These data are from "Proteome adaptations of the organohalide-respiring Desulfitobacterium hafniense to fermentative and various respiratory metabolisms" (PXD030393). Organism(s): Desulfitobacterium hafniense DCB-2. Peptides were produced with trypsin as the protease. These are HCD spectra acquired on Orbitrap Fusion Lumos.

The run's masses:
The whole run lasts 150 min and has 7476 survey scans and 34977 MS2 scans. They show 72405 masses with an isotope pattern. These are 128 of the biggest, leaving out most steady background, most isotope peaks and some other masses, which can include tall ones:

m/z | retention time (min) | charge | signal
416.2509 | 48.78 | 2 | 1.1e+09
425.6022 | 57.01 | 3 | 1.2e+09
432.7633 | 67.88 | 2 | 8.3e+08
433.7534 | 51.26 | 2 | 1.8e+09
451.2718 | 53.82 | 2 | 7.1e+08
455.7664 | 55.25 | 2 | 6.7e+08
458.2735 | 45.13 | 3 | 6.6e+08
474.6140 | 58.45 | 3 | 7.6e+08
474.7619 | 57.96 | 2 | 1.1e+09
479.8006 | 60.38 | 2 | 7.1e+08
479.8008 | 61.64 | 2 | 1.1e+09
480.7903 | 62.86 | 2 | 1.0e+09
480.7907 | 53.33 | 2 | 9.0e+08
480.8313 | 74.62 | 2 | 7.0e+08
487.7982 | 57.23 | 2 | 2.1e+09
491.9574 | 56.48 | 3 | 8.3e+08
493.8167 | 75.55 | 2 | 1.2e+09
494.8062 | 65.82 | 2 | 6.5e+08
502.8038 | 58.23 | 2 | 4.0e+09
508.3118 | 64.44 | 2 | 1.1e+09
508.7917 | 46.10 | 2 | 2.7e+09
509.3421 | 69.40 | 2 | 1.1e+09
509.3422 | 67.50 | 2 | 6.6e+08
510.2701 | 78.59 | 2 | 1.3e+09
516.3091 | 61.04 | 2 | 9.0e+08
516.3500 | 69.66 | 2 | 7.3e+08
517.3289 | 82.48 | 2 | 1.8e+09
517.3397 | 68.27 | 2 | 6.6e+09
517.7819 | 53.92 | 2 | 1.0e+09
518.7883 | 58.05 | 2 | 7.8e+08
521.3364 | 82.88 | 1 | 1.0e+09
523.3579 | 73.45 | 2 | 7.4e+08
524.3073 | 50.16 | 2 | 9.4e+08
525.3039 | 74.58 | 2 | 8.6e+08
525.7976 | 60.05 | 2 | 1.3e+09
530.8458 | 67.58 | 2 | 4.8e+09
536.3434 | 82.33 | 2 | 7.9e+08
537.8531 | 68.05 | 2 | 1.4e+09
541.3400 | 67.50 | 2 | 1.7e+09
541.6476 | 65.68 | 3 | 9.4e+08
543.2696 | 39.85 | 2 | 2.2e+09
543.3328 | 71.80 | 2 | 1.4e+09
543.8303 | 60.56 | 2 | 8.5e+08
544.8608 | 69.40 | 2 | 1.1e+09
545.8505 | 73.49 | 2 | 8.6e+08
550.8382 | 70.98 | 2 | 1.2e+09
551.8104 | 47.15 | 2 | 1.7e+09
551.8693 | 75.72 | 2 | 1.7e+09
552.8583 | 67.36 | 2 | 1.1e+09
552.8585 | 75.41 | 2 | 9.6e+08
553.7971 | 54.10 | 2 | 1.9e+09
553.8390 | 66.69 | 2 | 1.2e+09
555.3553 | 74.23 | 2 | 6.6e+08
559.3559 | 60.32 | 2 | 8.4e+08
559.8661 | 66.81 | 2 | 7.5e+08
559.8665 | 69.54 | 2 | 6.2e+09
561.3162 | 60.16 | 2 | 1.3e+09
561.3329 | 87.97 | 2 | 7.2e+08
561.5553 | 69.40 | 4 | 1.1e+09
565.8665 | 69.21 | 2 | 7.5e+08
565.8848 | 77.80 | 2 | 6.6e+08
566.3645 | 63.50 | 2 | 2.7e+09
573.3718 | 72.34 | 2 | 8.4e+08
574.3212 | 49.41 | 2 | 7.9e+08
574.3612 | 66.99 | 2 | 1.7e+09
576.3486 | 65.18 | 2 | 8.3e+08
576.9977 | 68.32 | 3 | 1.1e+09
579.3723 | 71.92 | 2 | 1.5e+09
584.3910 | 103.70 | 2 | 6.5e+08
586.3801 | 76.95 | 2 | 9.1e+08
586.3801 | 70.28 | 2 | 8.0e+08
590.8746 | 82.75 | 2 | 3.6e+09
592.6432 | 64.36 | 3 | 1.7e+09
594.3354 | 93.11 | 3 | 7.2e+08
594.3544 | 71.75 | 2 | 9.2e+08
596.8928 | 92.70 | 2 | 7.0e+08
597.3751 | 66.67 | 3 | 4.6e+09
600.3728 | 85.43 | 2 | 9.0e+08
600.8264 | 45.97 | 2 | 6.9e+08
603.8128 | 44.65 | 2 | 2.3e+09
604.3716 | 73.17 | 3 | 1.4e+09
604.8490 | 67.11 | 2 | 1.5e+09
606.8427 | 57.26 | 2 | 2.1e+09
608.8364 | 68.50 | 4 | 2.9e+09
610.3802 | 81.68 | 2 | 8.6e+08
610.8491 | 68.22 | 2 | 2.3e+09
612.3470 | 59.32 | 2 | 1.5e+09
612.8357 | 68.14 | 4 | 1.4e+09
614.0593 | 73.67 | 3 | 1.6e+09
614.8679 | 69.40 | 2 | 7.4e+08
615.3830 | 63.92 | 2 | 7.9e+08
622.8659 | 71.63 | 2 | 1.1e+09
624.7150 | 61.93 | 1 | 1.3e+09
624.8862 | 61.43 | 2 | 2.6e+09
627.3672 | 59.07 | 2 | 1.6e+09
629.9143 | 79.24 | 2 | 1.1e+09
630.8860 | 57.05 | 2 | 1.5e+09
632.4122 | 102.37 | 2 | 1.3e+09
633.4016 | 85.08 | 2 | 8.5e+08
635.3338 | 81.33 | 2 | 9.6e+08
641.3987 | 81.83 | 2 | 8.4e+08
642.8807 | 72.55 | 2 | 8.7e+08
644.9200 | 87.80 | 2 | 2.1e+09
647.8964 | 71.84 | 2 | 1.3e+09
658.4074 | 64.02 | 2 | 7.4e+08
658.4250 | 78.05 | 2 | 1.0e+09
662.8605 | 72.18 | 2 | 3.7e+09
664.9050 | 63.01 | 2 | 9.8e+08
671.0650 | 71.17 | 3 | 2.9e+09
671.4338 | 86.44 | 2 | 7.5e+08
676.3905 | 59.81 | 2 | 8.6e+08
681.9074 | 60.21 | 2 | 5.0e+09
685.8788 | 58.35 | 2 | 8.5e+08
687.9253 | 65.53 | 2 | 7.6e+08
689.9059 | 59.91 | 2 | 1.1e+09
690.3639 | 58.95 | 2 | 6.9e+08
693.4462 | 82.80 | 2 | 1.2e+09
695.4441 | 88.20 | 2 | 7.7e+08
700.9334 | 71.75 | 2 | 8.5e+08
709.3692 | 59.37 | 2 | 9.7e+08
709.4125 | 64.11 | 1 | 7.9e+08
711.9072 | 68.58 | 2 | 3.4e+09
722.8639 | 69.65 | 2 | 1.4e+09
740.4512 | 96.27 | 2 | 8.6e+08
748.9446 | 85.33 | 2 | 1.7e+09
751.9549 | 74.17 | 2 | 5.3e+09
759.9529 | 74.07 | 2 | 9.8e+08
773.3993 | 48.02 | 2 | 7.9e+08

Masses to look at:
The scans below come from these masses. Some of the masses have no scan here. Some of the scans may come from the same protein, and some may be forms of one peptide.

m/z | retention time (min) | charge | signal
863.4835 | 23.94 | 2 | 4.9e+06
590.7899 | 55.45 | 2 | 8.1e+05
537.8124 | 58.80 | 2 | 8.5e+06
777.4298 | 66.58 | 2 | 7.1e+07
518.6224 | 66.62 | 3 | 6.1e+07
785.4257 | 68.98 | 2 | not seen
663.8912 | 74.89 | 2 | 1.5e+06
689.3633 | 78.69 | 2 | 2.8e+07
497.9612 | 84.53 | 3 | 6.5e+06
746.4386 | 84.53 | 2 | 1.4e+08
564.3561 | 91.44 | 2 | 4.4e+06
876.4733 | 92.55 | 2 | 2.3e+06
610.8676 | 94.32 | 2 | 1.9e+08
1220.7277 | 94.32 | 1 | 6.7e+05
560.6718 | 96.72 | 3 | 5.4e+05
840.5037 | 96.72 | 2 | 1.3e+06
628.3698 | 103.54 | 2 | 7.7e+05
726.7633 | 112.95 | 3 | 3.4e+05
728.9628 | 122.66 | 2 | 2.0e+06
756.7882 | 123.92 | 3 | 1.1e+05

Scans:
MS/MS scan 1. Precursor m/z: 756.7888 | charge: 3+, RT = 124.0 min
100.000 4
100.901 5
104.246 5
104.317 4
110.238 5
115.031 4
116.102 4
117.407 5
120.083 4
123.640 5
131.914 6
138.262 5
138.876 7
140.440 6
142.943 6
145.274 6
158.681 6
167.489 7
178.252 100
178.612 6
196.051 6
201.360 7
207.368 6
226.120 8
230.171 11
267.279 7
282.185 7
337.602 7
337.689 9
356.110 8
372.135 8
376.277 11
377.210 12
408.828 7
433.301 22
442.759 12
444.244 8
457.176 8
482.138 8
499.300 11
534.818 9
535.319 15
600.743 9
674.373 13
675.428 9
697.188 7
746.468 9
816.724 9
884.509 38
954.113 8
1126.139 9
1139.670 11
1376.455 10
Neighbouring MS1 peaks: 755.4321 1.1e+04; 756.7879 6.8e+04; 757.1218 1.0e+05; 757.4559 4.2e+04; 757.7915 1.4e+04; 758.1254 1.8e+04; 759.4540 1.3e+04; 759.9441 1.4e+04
Proposed peptide: [+229.1629]-VSGNSPIIAALAQAAELGK[+229.1629] (confidence 90%)
Protein: Polyphosphate kinase (ppk, B8FS05)
Annotation: intact tag 230.17, y1 376.28, y2 433.30, b5 674.37, y4 675.43, y5 746.47, b7 884.51, b10 1139.67

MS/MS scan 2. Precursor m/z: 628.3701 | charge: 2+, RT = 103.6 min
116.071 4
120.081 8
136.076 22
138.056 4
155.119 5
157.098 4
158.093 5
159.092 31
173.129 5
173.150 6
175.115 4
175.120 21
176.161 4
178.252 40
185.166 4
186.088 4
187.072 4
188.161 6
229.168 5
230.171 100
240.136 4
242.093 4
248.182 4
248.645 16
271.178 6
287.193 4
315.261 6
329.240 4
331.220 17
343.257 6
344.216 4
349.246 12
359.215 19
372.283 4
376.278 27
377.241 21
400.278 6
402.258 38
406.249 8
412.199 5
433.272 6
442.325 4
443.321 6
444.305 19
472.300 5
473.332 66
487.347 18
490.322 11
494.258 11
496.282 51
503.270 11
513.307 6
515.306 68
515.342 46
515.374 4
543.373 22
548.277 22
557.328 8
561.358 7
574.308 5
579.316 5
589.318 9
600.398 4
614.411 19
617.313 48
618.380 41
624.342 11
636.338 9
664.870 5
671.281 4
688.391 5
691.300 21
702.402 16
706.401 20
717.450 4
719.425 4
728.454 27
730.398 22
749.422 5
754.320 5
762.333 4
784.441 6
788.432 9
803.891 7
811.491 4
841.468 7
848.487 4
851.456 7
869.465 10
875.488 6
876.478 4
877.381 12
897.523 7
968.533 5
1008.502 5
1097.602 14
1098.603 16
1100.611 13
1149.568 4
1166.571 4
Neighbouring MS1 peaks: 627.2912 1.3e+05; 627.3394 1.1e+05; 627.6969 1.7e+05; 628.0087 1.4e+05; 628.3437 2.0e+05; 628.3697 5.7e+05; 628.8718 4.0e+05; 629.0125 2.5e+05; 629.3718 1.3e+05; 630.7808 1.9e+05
Proposed peptide: [+229.1629]-EIFSYVLR (confidence 90%)
Protein: Spermatogenesis-associated protein 20-like TRX domain-containing protein (Dhaf_3335, B8G2K3)
Annotation: F immonium 120.08, Y immonium 136.08, y1-NH3 158.09, y1 175.12, intact tag 230.17, y2-NH3 271.18, a1 331.22, b1 359.22, a2 444.31, b2 472.30, b4-H2O 688.39, b4 706.40, y6 784.44, a5 841.47, b5-H2O 851.46, b5 869.47, y7 897.52, b6 968.53

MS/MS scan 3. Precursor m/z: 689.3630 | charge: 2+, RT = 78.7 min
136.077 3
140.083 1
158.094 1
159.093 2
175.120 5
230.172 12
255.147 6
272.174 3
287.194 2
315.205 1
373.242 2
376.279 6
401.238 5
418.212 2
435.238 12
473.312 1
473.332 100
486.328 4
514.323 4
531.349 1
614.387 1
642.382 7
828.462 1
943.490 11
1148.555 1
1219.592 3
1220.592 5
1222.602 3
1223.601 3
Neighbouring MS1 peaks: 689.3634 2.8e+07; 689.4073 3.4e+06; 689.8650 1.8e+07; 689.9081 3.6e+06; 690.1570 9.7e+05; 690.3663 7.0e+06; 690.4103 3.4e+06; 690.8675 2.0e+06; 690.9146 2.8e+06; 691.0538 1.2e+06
Proposed peptide: [+229.1629]-GNIQWDYPR (confidence 99%)
Protein: Ferredoxin-like protein (Dhaf_2773, B8FX78)
Annotation: Y immonium 136.08, y1-NH3 158.09, W immonium 159.09, y1 175.12, intact tag 230.17, y2-NH3 255.15, y2 272.17, b1 287.19, a2 373.24, b2 401.24, y3-NH3 418.21, y3 435.24, a3 486.33, b3 514.32, a4 614.39, b4 642.38, b5 828.46, b6 943.49

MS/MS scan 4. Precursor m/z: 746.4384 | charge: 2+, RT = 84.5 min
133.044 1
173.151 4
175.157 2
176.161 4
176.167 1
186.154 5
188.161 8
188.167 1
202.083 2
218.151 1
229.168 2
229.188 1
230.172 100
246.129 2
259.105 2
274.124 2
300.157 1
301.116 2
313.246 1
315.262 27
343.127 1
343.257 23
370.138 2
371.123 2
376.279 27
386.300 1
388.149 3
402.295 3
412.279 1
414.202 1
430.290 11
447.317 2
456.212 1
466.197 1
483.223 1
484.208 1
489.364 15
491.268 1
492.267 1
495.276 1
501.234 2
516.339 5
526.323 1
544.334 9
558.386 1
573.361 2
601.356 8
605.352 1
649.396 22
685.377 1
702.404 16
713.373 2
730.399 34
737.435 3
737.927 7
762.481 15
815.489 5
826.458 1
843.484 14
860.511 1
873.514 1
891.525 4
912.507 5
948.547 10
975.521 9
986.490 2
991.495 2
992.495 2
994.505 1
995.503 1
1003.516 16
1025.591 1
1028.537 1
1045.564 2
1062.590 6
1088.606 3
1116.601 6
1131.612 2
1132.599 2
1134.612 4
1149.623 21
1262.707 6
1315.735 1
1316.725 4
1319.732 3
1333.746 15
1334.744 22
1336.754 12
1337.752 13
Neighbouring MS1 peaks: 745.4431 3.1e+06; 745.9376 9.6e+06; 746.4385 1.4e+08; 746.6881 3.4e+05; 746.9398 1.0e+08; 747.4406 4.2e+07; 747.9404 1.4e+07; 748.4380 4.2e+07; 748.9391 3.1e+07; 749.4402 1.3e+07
Proposed peptide: [+229.1629]-ISNGELC[+57.0215]LK[+229.1629] (confidence 99%)
Protein: Ferredoxin-like protein (Dhaf_2773, B8FX78)
Annotation: C(cam) immonium 133.04, SN internal 202.08, intact tag 230.17, LC[+57.0215]-CO internal 246.13, SNG internal 259.11, LC[+57.0215] internal 274.12, GEL internal 300.16, NGE internal 301.12, a1 315.26, b1 343.26, y1 376.28, SNGE internal 388.15, a2 402.30, b2-H2O 412.28, NGEL internal 414.20, b2 430.29, y2 489.36, a3 516.34, b3-H2O 526.32, b3 544.33, a4 573.36, b4 601.36, y3 649.40, a5 702.40, b5-NH3 713.37, b5 730.40, parent-H2O^2 737.44, parent-NH3^2 737.93, y4 762.48, a6 815.49, b6-NH3 826.46, b6 843.48, y5-H2O 873.51, y5 891.53, y6 948.55, a7 975.52, b7-NH3 986.49, b7 1003.52, y7-NH3 1045.56, y7 1062.59, a8 1088.61, b8 1116.60, y8-H2O 1131.61, y8-NH3 1132.60, y8 1149.62

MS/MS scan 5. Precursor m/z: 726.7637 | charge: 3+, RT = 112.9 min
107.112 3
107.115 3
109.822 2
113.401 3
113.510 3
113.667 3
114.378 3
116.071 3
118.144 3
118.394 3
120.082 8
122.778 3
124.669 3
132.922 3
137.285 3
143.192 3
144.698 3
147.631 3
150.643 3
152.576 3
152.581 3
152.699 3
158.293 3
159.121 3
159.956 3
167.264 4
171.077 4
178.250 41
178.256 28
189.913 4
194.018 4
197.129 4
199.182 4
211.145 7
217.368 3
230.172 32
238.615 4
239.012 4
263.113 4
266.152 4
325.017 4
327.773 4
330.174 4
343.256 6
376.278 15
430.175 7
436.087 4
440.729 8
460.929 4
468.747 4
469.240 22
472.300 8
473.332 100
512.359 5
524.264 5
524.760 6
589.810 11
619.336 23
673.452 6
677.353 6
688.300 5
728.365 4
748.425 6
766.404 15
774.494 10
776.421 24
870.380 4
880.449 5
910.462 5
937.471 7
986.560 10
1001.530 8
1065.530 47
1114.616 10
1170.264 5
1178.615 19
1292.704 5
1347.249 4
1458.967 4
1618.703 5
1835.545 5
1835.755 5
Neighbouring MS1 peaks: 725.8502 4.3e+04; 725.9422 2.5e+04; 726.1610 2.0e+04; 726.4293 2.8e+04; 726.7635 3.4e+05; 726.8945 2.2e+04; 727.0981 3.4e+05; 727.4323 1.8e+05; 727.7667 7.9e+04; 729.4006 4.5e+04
Proposed peptide: [+229.1629]-IEM[+15.9949]FNGQIILTSIPK[+229.1629] (confidence 99%)
Protein: histidine kinase (Dhaf_2790, B8FX95)
Annotation: F immonium 120.08, intact tag 230.17, b1 343.26, y1 376.28, b2 472.30, y2 473.33, b3 619.34, y4 673.45, b4 766.40, y5 774.49, b5 880.45, b6 937.47, b7-CH4SO 1001.53, b7 1065.53, b8-CH4SO 1114.62, b8 1178.62

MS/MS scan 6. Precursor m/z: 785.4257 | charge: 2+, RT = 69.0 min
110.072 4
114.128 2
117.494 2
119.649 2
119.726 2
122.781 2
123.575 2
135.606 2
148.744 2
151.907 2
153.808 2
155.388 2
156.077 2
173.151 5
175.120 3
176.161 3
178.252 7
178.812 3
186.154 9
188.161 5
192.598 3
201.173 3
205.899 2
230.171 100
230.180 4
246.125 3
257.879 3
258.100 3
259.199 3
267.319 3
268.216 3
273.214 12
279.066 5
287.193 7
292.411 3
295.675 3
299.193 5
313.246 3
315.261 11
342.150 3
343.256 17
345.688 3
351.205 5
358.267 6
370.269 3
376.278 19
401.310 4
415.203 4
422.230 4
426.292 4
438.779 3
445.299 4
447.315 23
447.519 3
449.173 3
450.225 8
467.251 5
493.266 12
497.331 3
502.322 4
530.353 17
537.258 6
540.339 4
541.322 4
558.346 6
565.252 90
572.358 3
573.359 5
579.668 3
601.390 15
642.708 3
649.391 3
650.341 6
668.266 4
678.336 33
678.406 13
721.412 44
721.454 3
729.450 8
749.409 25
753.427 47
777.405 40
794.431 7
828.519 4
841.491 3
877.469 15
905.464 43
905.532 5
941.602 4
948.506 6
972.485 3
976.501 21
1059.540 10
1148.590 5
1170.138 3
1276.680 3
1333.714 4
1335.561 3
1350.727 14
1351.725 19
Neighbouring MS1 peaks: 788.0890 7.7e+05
Proposed peptide: [+229.1629]-GM[+31.9898]DLVQAM[+15.9949]AK[+229.1629] (confidence 90%)
Protein: Carbon monoxide dehydrogenase (Dhaf_2798, B8FXA3)
Annotation: intact tag 230.17, a1 259.20, b1 287.19, y1-H2O 358.27, y1 376.28, a2 422.23, y2 447.32, b2 450.23, y3-CH4SO 530.35, a3 537.26, b3 565.25, y4-CH4SO 601.39, a4 650.34, b4 678.34, y5-CH4SO 729.45, a5 749.41, parent-CH4SO^2 753.43, b5 777.41, y6-CH4SO 828.52, a6 877.47, b6 905.46, y7-CH4SO 941.60, a7 948.51, b7 976.50, b8-CH4SO 1059.54

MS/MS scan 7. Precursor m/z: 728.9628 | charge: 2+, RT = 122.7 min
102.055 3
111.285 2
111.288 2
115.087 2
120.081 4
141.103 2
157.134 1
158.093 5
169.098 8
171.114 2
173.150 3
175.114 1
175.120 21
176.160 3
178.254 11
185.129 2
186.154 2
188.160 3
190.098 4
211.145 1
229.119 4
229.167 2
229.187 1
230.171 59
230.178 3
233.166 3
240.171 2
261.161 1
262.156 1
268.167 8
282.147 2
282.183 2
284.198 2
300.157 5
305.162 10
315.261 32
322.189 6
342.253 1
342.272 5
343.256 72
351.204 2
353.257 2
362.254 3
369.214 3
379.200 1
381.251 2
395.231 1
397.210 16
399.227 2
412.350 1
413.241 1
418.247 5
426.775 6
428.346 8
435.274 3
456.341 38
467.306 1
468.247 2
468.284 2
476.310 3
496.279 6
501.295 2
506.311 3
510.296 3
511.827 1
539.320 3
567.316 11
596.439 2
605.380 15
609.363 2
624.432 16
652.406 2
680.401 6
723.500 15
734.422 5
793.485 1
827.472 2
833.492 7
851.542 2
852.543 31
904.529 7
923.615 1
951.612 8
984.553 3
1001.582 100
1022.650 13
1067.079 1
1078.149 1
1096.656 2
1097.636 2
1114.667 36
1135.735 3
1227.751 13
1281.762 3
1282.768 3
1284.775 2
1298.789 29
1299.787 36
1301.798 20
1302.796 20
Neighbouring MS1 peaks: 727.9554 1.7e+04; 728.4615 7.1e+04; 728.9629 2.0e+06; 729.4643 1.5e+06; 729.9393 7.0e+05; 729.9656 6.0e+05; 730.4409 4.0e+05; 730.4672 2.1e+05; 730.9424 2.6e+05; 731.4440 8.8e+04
Proposed peptide: [+229.1629]-LLPAVEVALFR (confidence 99%)
Protein: histidine kinase (Dhaf_2790, B8FX95)
Annotation: E immonium 102.06, F immonium 120.08, PA-CO internal 141.10, AL-CO internal 157.13, y1-NH3 158.09, PA internal 169.10, AV internal 171.11, y1 175.12, AL internal 185.13, LP internal 211.15, VE internal 229.12, intact tag 230.17, LF-CO internal 233.17, LF internal 261.16, PAV internal 268.17, AVE-H2O internal 282.15, LPA internal 282.18, VAL internal 284.20, AVE internal 300.16, y2-NH3 305.16, a1 315.26, y2 322.19, b1 343.26, LPAV internal 381.25, PAVE internal 397.21, AVEV internal 399.23, EVAL internal 413.24, y3-NH3 418.25, a2 428.35, y3 435.27, b2 456.34, PAVEV internal 496.28, y9^2 501.30, y4 506.31, PAVEVA internal 567.32, a4 596.44, y5 605.38, b4 624.43, b5 723.50, y6 734.42, y7 833.49, b6 852.54, y8 904.53, a7 923.62, b7 951.61, y9-NH3 984.55, y9 1001.58, b8 1022.65, y10-H2O 1096.66, y10-NH3 1097.64, y10 1114.67, b9 1135.74

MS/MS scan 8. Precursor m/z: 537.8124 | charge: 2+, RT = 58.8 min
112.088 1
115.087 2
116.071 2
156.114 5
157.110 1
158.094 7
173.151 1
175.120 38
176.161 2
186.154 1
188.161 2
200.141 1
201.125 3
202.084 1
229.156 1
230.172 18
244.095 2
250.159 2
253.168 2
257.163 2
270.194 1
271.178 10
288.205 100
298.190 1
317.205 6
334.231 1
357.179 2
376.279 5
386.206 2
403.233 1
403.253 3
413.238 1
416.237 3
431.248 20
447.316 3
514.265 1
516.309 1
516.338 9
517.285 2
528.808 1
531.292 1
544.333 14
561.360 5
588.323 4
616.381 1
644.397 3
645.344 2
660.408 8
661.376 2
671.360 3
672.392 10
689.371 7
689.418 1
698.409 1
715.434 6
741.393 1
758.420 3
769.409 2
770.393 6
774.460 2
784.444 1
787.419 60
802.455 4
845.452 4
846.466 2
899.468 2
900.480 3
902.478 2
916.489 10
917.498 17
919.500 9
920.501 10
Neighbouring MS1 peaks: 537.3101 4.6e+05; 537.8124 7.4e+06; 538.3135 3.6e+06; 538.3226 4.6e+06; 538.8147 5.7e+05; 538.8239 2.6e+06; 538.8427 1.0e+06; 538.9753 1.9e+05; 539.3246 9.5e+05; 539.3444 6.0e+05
Proposed peptide: [+229.1629]-SNLQDIR (confidence 99%)
Protein: histidine kinase (Dhaf_2790, B8FX95)
Annotation: R-NH3 immonium 112.09, y1-H2O 157.11, y1-NH3 158.09, y1 175.12, intact tag 230.17, QD internal 244.10, y2-H2O 270.19, y2-NH3 271.18, y2 288.21, b1 317.21, LQD internal 357.18, y3-NH3 386.21, y3 403.23, a2 403.25, b2-H2O 413.24, b2 431.25, y4-NH3 514.27, a3 516.34, parent-H2O^2 528.81, y4 531.29, b3 544.33, a4 644.40, b4 672.39, y6-NH3 741.39, y6 758.42, b5-H2O 769.41, b5-NH3 770.39, b5 787.42

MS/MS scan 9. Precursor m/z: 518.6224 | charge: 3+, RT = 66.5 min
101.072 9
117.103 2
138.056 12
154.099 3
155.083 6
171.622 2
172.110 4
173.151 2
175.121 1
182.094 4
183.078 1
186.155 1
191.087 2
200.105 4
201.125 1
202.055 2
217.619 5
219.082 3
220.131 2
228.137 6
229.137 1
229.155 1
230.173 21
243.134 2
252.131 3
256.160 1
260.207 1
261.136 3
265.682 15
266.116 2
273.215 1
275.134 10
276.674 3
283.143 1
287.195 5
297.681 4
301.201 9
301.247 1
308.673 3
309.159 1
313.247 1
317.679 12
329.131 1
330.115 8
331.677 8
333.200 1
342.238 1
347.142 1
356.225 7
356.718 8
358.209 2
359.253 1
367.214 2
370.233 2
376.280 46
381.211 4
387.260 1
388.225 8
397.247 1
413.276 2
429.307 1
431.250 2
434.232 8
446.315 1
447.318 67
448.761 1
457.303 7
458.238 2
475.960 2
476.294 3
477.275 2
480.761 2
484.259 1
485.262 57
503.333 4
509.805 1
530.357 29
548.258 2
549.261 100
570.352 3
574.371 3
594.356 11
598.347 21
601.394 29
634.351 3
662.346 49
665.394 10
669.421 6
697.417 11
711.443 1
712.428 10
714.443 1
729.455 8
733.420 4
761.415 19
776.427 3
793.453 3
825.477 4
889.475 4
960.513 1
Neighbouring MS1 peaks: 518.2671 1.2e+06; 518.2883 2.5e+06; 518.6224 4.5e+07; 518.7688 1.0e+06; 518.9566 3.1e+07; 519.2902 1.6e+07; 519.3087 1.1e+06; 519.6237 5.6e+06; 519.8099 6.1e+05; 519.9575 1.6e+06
Relative to scan 6, the neutral mass is about 15.99 Da lighter. Shared peaks include scan 6's b1, y1 and y2. Moved by the same mass: scan 6's b2 to 434.23, b3 to 549.26, b4 to 662.35, b5 to 761.42, b6 to 889.48.
Proposed peptide: [+229.1629]-GM[+15.9949]DLVQAM[+15.9949]AK[+229.1629] (confidence 99%)
Protein: Carbon monoxide dehydrogenase (Dhaf_2798, B8FXA3)
Annotation: Q immonium 101.07, QA-CO internal 172.11, AM[+15.9949]-CO internal 191.09, QA internal 200.11, AM[+15.9949] internal 219.08, VQ internal 228.14, intact tag 230.17, y3-CH4SO^2 265.68, b1 287.20, y3^2 297.68, y4-CH4SO^2 301.20, y4^2 333.20, QAM[+15.9949] internal 347.14, y1-NH3 359.25, b2-CH4SO 370.23, y1 376.28, y2-H2O 429.31, b2 434.23, y2 447.32, b3-CH4SO 485.26, y3-CH4SO 530.36, b3 549.26, y3 594.36, b4-CH4SO 598.35, y4-CH4SO 601.39, a4 634.35, b4 662.35, y4 665.39, b5-CH4SO 697.42, y5-CH4SO 729.46, a5 733.42, b5 761.42, y5-NH3 776.43, y5 793.45, b6-CH4SO 825.48, b6 889.48, b7 960.51

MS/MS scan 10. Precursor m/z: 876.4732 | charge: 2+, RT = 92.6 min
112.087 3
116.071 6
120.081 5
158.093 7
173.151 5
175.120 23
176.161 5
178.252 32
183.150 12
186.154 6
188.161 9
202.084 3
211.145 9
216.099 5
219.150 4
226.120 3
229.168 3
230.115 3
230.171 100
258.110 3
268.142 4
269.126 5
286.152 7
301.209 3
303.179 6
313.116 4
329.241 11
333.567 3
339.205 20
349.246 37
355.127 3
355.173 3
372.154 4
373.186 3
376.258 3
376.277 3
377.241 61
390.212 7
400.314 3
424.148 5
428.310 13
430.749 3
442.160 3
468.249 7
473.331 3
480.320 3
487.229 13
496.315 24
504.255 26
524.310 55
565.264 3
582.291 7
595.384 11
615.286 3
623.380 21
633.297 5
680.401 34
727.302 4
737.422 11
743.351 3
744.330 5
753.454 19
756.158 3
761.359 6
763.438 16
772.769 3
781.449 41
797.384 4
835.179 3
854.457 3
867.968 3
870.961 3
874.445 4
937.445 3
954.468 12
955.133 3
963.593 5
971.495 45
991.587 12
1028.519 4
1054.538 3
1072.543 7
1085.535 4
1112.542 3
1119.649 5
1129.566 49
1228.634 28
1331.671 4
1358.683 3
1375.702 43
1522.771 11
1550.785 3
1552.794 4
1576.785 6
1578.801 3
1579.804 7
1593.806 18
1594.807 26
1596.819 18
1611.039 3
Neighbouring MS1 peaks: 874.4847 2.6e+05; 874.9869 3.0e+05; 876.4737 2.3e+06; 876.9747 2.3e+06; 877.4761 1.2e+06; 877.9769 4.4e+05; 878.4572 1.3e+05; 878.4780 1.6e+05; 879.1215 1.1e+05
Proposed peptide: [+229.1629]-FFVGTPIQENSQR (confidence 99%)
Protein: C4-dicarboxylate transporter/malic acid transport protein (Dhaf_0897, B8FY73)
Annotation: R-NH3 immonium 112.09, F immonium 120.08, y1-NH3 158.09, y1 175.12, PI-CO internal 183.15, NS internal 202.08, PI internal 211.15, SQ internal 216.10, QE-CO internal 230.12, intact tag 230.17, QE internal 258.11, y2-NH3 286.15, y2 303.18, PIQ internal 339.21, a1 349.25, QEN internal 372.15, y3-NH3 373.19, b1 377.24, y3 390.21, PIQE internal 468.25, y4-NH3 487.23, a2 496.32, y4 504.26, b2 524.31, PIQEN internal 582.29, a3 595.38, y5-H2O 615.29, b3 623.38, y5 633.30, b4 680.40, y6-H2O 743.35, y6-NH3 744.33, a5 753.45, y6 761.36, b5-H2O 763.44, b5 781.45, y7 874.45, y8-NH3 954.47, a7 963.59, y8 971.50, b7 991.59, y9-H2O 1054.54, y9 1072.54, y10-NH3 1112.54, b8 1119.65, y10 1129.57, y11 1228.63, y12-NH3 1358.68, y12 1375.70

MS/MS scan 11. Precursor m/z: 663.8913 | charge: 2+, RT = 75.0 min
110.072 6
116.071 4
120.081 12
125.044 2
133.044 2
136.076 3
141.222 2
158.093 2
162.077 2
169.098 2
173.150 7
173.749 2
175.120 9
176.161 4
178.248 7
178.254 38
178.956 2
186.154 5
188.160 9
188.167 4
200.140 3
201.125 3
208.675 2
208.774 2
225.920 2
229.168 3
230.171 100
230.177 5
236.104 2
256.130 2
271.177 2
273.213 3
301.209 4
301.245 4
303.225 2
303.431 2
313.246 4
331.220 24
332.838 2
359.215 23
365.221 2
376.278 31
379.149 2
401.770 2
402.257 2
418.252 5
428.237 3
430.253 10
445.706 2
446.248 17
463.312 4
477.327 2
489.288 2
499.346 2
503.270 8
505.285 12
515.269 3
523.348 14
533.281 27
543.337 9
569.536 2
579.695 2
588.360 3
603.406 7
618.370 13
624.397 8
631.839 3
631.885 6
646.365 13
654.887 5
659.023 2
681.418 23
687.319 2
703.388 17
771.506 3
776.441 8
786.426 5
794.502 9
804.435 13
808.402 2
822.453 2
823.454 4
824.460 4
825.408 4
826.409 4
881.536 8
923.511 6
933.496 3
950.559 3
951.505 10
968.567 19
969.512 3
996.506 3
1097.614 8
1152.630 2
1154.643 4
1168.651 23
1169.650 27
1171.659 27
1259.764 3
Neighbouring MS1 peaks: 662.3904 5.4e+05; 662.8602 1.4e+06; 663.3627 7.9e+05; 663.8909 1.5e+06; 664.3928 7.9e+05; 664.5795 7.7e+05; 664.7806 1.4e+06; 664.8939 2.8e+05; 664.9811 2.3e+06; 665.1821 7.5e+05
Proposed peptide: [+229.1629]-ESSLGTFK[+229.1629] (confidence 99%)
Protein: pPIWI-RE three-gene island domain-containing protein (Dhaf_0646, B8FVS5)
Annotation: F immonium 120.08, intact tag 230.17, a1 331.22, b1 359.22, y1 376.28, a2 418.25, b2-H2O 428.24, b2 446.25, a3 505.29, b3-H2O 515.27, y2 523.35, b3 533.28, a4 618.37, y3 624.40, b4 646.37, parent-H2O^2 654.89, y4 681.42, b5 703.39, a6 776.44, b6-H2O 786.43, y5 794.50, b6 804.44, y6 881.54, a7 923.51, b7-H2O 933.50, y7-H2O 950.56, b7 951.51, y7 968.57

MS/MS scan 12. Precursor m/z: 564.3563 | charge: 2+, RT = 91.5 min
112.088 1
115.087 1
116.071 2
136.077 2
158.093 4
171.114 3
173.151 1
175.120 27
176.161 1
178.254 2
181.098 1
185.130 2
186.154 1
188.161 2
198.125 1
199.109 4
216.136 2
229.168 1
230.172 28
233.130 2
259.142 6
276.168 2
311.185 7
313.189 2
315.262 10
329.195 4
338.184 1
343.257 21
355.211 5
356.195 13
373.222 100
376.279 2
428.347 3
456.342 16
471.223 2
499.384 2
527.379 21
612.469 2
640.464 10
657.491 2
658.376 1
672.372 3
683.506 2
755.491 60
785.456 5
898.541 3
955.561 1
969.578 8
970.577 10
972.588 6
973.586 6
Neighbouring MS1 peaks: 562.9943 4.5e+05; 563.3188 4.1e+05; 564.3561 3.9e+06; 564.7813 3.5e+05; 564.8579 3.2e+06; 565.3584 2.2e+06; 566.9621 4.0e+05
Proposed peptide: [+229.1629]-LLALDPTR (confidence 99%)
Protein: histidine kinase (Dhaf_2790, B8FX95)
Annotation: R-NH3 immonium 112.09, y1-NH3 158.09, PT-CO internal 171.11, y1 175.12, PT-H2O internal 181.10, LA internal 185.13, PT internal 199.11, intact tag 230.17, y2-NH3 259.14, y2 276.17, a1 315.26, b1 343.26, y3-H2O 355.21, y3-NH3 356.20, y3 373.22, a2 428.35, b2 456.34, y4-NH3 471.22, a3 499.38, b3 527.38, a4 612.47, b4 640.46, y6 672.37, b5 755.49, y7 785.46

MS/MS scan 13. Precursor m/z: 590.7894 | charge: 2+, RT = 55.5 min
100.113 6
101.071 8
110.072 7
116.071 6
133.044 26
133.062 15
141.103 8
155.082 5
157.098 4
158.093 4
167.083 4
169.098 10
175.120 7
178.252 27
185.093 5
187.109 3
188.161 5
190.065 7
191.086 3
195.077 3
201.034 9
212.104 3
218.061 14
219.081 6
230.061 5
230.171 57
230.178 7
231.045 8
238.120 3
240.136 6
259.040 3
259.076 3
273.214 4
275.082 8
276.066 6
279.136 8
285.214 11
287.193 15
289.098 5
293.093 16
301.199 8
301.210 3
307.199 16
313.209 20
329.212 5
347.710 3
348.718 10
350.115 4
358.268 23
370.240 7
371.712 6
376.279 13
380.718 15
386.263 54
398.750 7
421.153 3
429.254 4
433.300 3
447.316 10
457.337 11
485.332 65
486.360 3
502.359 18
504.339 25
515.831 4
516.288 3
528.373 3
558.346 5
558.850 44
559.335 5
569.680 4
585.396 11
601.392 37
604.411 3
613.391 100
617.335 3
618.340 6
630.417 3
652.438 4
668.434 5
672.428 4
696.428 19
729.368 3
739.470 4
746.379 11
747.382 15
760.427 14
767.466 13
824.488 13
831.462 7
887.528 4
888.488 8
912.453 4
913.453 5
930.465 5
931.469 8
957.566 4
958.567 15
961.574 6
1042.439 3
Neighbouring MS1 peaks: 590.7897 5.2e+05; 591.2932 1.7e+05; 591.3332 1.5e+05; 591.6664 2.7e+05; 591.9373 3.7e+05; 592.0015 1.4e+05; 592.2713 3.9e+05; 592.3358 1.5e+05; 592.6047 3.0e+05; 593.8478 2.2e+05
Proposed peptide: [+229.1629]-GVVQM[+15.9949]AGC[+57.0215]N (confidence 99%)
Protein: Carbon monoxide dehydrogenase (Dhaf_2798, B8FXA3)
Annotation: Q immonium 101.07, C(cam) immonium 133.04, y1 133.06, intact tag 230.17, y2-H2O 275.08, y2-NH3 276.07, b1 287.19, AGC[+57.0215] internal 289.10, y2 293.09, y3 350.12, a2 358.27, b2 386.26, y4 421.15, a3 457.34, b3 485.33, a4 585.40, b4 613.39, b5-CH4SO 696.43, b5 760.43, b6-CH4SO 767.47, b7-CH4SO 824.49, b6 831.46, b7 888.49

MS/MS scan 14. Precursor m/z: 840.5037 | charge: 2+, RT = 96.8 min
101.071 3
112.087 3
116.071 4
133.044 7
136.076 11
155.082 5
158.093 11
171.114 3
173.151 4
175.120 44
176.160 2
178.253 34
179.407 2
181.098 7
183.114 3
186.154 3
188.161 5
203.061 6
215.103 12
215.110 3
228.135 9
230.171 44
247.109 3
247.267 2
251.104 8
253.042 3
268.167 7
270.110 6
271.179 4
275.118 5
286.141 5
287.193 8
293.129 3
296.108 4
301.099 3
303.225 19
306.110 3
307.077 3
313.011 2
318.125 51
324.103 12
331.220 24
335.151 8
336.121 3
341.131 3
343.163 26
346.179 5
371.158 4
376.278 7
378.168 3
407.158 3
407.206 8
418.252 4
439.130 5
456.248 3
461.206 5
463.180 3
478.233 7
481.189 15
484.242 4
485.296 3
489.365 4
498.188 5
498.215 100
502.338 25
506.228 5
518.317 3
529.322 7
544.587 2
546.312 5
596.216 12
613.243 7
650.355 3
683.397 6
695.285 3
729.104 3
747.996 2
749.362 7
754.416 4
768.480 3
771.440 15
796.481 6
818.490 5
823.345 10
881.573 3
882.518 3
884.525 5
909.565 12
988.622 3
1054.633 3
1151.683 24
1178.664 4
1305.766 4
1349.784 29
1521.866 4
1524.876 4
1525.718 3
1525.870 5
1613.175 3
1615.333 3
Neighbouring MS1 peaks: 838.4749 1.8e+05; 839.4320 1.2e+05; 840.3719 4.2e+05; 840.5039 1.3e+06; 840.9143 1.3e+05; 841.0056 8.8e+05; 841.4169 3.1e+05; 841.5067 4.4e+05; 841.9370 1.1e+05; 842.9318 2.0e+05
Proposed peptide: [+229.1629]-TPTPGILPGDTLIR (confidence 99%)
Protein: Flagellin (Dhaf_4167, B8FTT3)
Annotation: R-NH3 immonium 112.09, y1-NH3 158.09, y1 175.12, intact tag 230.17, PGI internal 268.17, PGD internal 270.11, y2-NH3 271.18, a1 303.23, b1 331.22, PGDT internal 371.16, PGDTL internal 484.24, y4 502.34, b3 529.32, b5 683.40, y7-NH3 754.42, y7 771.44, b6 796.48, a7 881.57, y8 884.53, b7 909.57, y10 1054.63, y11 1151.68, b10 1178.66, y13 1349.78

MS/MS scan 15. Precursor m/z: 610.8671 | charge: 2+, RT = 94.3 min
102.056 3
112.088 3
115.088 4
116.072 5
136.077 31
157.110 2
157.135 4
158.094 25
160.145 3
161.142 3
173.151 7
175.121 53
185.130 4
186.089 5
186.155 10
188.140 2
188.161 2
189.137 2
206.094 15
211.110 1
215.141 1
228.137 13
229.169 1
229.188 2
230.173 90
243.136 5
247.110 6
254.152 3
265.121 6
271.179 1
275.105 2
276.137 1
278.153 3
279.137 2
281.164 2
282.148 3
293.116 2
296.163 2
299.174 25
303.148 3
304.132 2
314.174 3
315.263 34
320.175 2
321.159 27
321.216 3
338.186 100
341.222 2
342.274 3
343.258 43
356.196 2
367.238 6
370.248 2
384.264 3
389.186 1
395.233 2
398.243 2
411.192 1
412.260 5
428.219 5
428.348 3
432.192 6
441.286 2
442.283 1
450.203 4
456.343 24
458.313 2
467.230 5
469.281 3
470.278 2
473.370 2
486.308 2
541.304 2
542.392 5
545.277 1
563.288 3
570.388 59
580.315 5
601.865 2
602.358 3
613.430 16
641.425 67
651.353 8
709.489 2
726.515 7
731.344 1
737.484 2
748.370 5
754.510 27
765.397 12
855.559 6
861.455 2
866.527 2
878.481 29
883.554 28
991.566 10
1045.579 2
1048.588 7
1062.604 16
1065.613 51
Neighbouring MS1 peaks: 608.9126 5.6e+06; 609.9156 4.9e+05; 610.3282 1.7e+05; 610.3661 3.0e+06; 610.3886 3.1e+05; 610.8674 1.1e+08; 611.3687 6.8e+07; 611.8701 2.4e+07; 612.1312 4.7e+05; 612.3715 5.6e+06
Proposed peptide: [+229.1629]-ILNALEYR (confidence 99%)
Protein: Carbon monoxide dehydrogenase (Dhaf_2798, B8FXA3)
Annotation: E immonium 102.06, R-NH3 immonium 112.09, Y immonium 136.08, y1-H2O 157.11, AL-CO internal 157.14, y1-NH3 158.09, y1 175.12, AL internal 185.13, NA internal 186.09, LE-CO internal 215.14, LN internal 228.14, intact tag 230.17, LE internal 243.14, EY-CO internal 265.12, EY-H2O internal 275.11, y4-NH3^2 282.15, EY internal 293.12, ALE-H2O internal 296.16, LNA internal 299.17, ALE internal 314.17, a1 315.26, y2-H2O 320.18, y2-NH3 321.16, y2 338.19, b1 343.26, LNAL internal 412.26, NALE internal 428.22, a2 428.35, y3-NH3 450.20, b2 456.34, y3 467.23, a3 542.39, y4-NH3 563.29, b3 570.39, y4 580.32, parent-H2O^2 601.87, parent-NH3^2 602.36, a4 613.43, b4 641.43, y5 651.35, a5 726.52, b5-NH3 737.48, y6-NH3 748.37, b5 754.51, y6 765.40, a6 855.56, y7-NH3 861.46, b6-NH3 866.53, y7 878.48, b6 883.55

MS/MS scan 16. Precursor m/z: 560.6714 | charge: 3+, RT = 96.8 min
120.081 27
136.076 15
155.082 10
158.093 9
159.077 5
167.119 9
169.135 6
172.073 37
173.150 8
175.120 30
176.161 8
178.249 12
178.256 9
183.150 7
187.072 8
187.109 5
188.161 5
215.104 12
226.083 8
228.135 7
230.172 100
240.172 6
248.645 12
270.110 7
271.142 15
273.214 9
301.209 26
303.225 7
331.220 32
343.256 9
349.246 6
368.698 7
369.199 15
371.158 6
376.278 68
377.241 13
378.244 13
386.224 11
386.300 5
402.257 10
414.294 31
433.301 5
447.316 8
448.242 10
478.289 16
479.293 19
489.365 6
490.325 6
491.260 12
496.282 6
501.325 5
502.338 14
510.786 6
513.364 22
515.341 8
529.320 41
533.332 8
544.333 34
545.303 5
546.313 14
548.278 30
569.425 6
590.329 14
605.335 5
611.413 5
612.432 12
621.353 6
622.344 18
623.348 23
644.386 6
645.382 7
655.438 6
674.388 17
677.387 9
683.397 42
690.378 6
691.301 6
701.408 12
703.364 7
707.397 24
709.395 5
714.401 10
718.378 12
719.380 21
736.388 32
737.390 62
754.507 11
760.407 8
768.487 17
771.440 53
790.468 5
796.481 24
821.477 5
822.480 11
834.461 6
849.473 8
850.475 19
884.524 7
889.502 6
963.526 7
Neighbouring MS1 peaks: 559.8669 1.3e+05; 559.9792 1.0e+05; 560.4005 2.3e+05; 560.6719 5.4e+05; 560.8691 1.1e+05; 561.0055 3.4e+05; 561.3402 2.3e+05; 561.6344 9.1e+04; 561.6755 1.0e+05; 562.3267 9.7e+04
The same neutral mass as scan 14, at another charge and at about the same time. Recurring here: scan 14's b1, b3, b5, b6, y1, y4, y7 and y8.
Proposed peptide: [+229.1629]-TPTPGILPGDTLIR (confidence 99%)
Protein: Flagellin (Dhaf_4167, B8FTT3)
Annotation: y1-NH3 158.09, y1 175.12, intact tag 230.17, a1 303.23, b1 331.22, y7^2 386.22, a3 501.33, y4 502.34, b3 529.32, y6 674.39, b5 683.40, a6 768.49, y7 771.44, b6 796.48, y8 884.52

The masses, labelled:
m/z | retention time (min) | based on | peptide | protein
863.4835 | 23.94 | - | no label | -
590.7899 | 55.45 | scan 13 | [+229.1629]-GVVQM[+15.9949]AGC[+57.0215]N | Carbon monoxide dehydrogenase (B8FXA3)
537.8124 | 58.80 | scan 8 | [+229.1629]-SNLQDIR | histidine kinase (B8FX95)
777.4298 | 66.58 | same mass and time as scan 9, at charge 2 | [+229.1629]-GM[+15.9949]DLVQAM[+15.9949]AK[+229.1629] | Carbon monoxide dehydrogenase (B8FXA3)
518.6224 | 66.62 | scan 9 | [+229.1629]-GM[+15.9949]DLVQAM[+15.9949]AK[+229.1629] | Carbon monoxide dehydrogenase (B8FXA3)
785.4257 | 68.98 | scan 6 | [+229.1629]-GM[+31.9898]DLVQAM[+15.9949]AK[+229.1629] | Carbon monoxide dehydrogenase (B8FXA3)
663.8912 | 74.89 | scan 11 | [+229.1629]-ESSLGTFK[+229.1629] | pPIWI-RE three-gene island domain-containing protein (B8FVS5)
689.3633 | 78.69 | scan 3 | [+229.1629]-GNIQWDYPR | Ferredoxin-like protein (B8FX78)
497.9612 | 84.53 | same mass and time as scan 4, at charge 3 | [+229.1629]-ISNGELC[+57.0215]LK[+229.1629] | Ferredoxin-like protein (B8FX78)
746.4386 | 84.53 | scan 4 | [+229.1629]-ISNGELC[+57.0215]LK[+229.1629] | Ferredoxin-like protein (B8FX78)
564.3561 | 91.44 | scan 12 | [+229.1629]-LLALDPTR | histidine kinase (B8FX95)
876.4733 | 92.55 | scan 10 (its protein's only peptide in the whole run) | [+229.1629]-FFVGTPIQENSQR | C4-dicarboxylate transporter/malic acid transport protein (B8FY73) (rests on one peptide)
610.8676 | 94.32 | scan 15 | [+229.1629]-ILNALEYR | Carbon monoxide dehydrogenase (B8FXA3)
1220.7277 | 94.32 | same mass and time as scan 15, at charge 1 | [+229.1629]-ILNALEYR | Carbon monoxide dehydrogenase (B8FXA3)
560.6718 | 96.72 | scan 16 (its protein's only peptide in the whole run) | [+229.1629]-TPTPGILPGDTLIR | Flagellin (B8FTT3) (rests on one peptide)
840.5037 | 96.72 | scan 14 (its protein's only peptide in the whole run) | [+229.1629]-TPTPGILPGDTLIR | Flagellin (B8FTT3) (rests on one peptide)
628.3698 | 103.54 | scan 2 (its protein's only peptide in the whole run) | [+229.1629]-EIFSYVLR | Spermatogenesis-associated protein 20-like TRX domain-containing protein (B8G2K3) (rests on one peptide)
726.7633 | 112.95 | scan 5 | [+229.1629]-IEM[+15.9949]FNGQIILTSIPK[+229.1629] | histidine kinase (B8FX95)
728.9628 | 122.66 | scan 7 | [+229.1629]-LLPAVEVALFR | histidine kinase (B8FX95)
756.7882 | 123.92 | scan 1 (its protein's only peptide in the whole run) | [+229.1629]-VSGNSPIIAALAQAAELGK[+229.1629] | ppk (rests on one peptide)

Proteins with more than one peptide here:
- Scans 3 and 4: 2 peptides of Ferredoxin-like protein (Dhaf_2773, B8FX78). These scans cover residues 22-30 and 74-82 of its 92 residues.
- Scans 5, 7, 8 and 12: 4 peptides of histidine kinase (Dhaf_2790, B8FX95). These scans cover residues 217-224, 238-244, 290-300 and 362-376 of its 393 residues.
- Scans 6, 9, 13 and 15: 3 peptides of Carbon monoxide dehydrogenase (Dhaf_2798, B8FXA3). These scans cover residues 460-468, 554-563 and 643-650 of its 672 residues.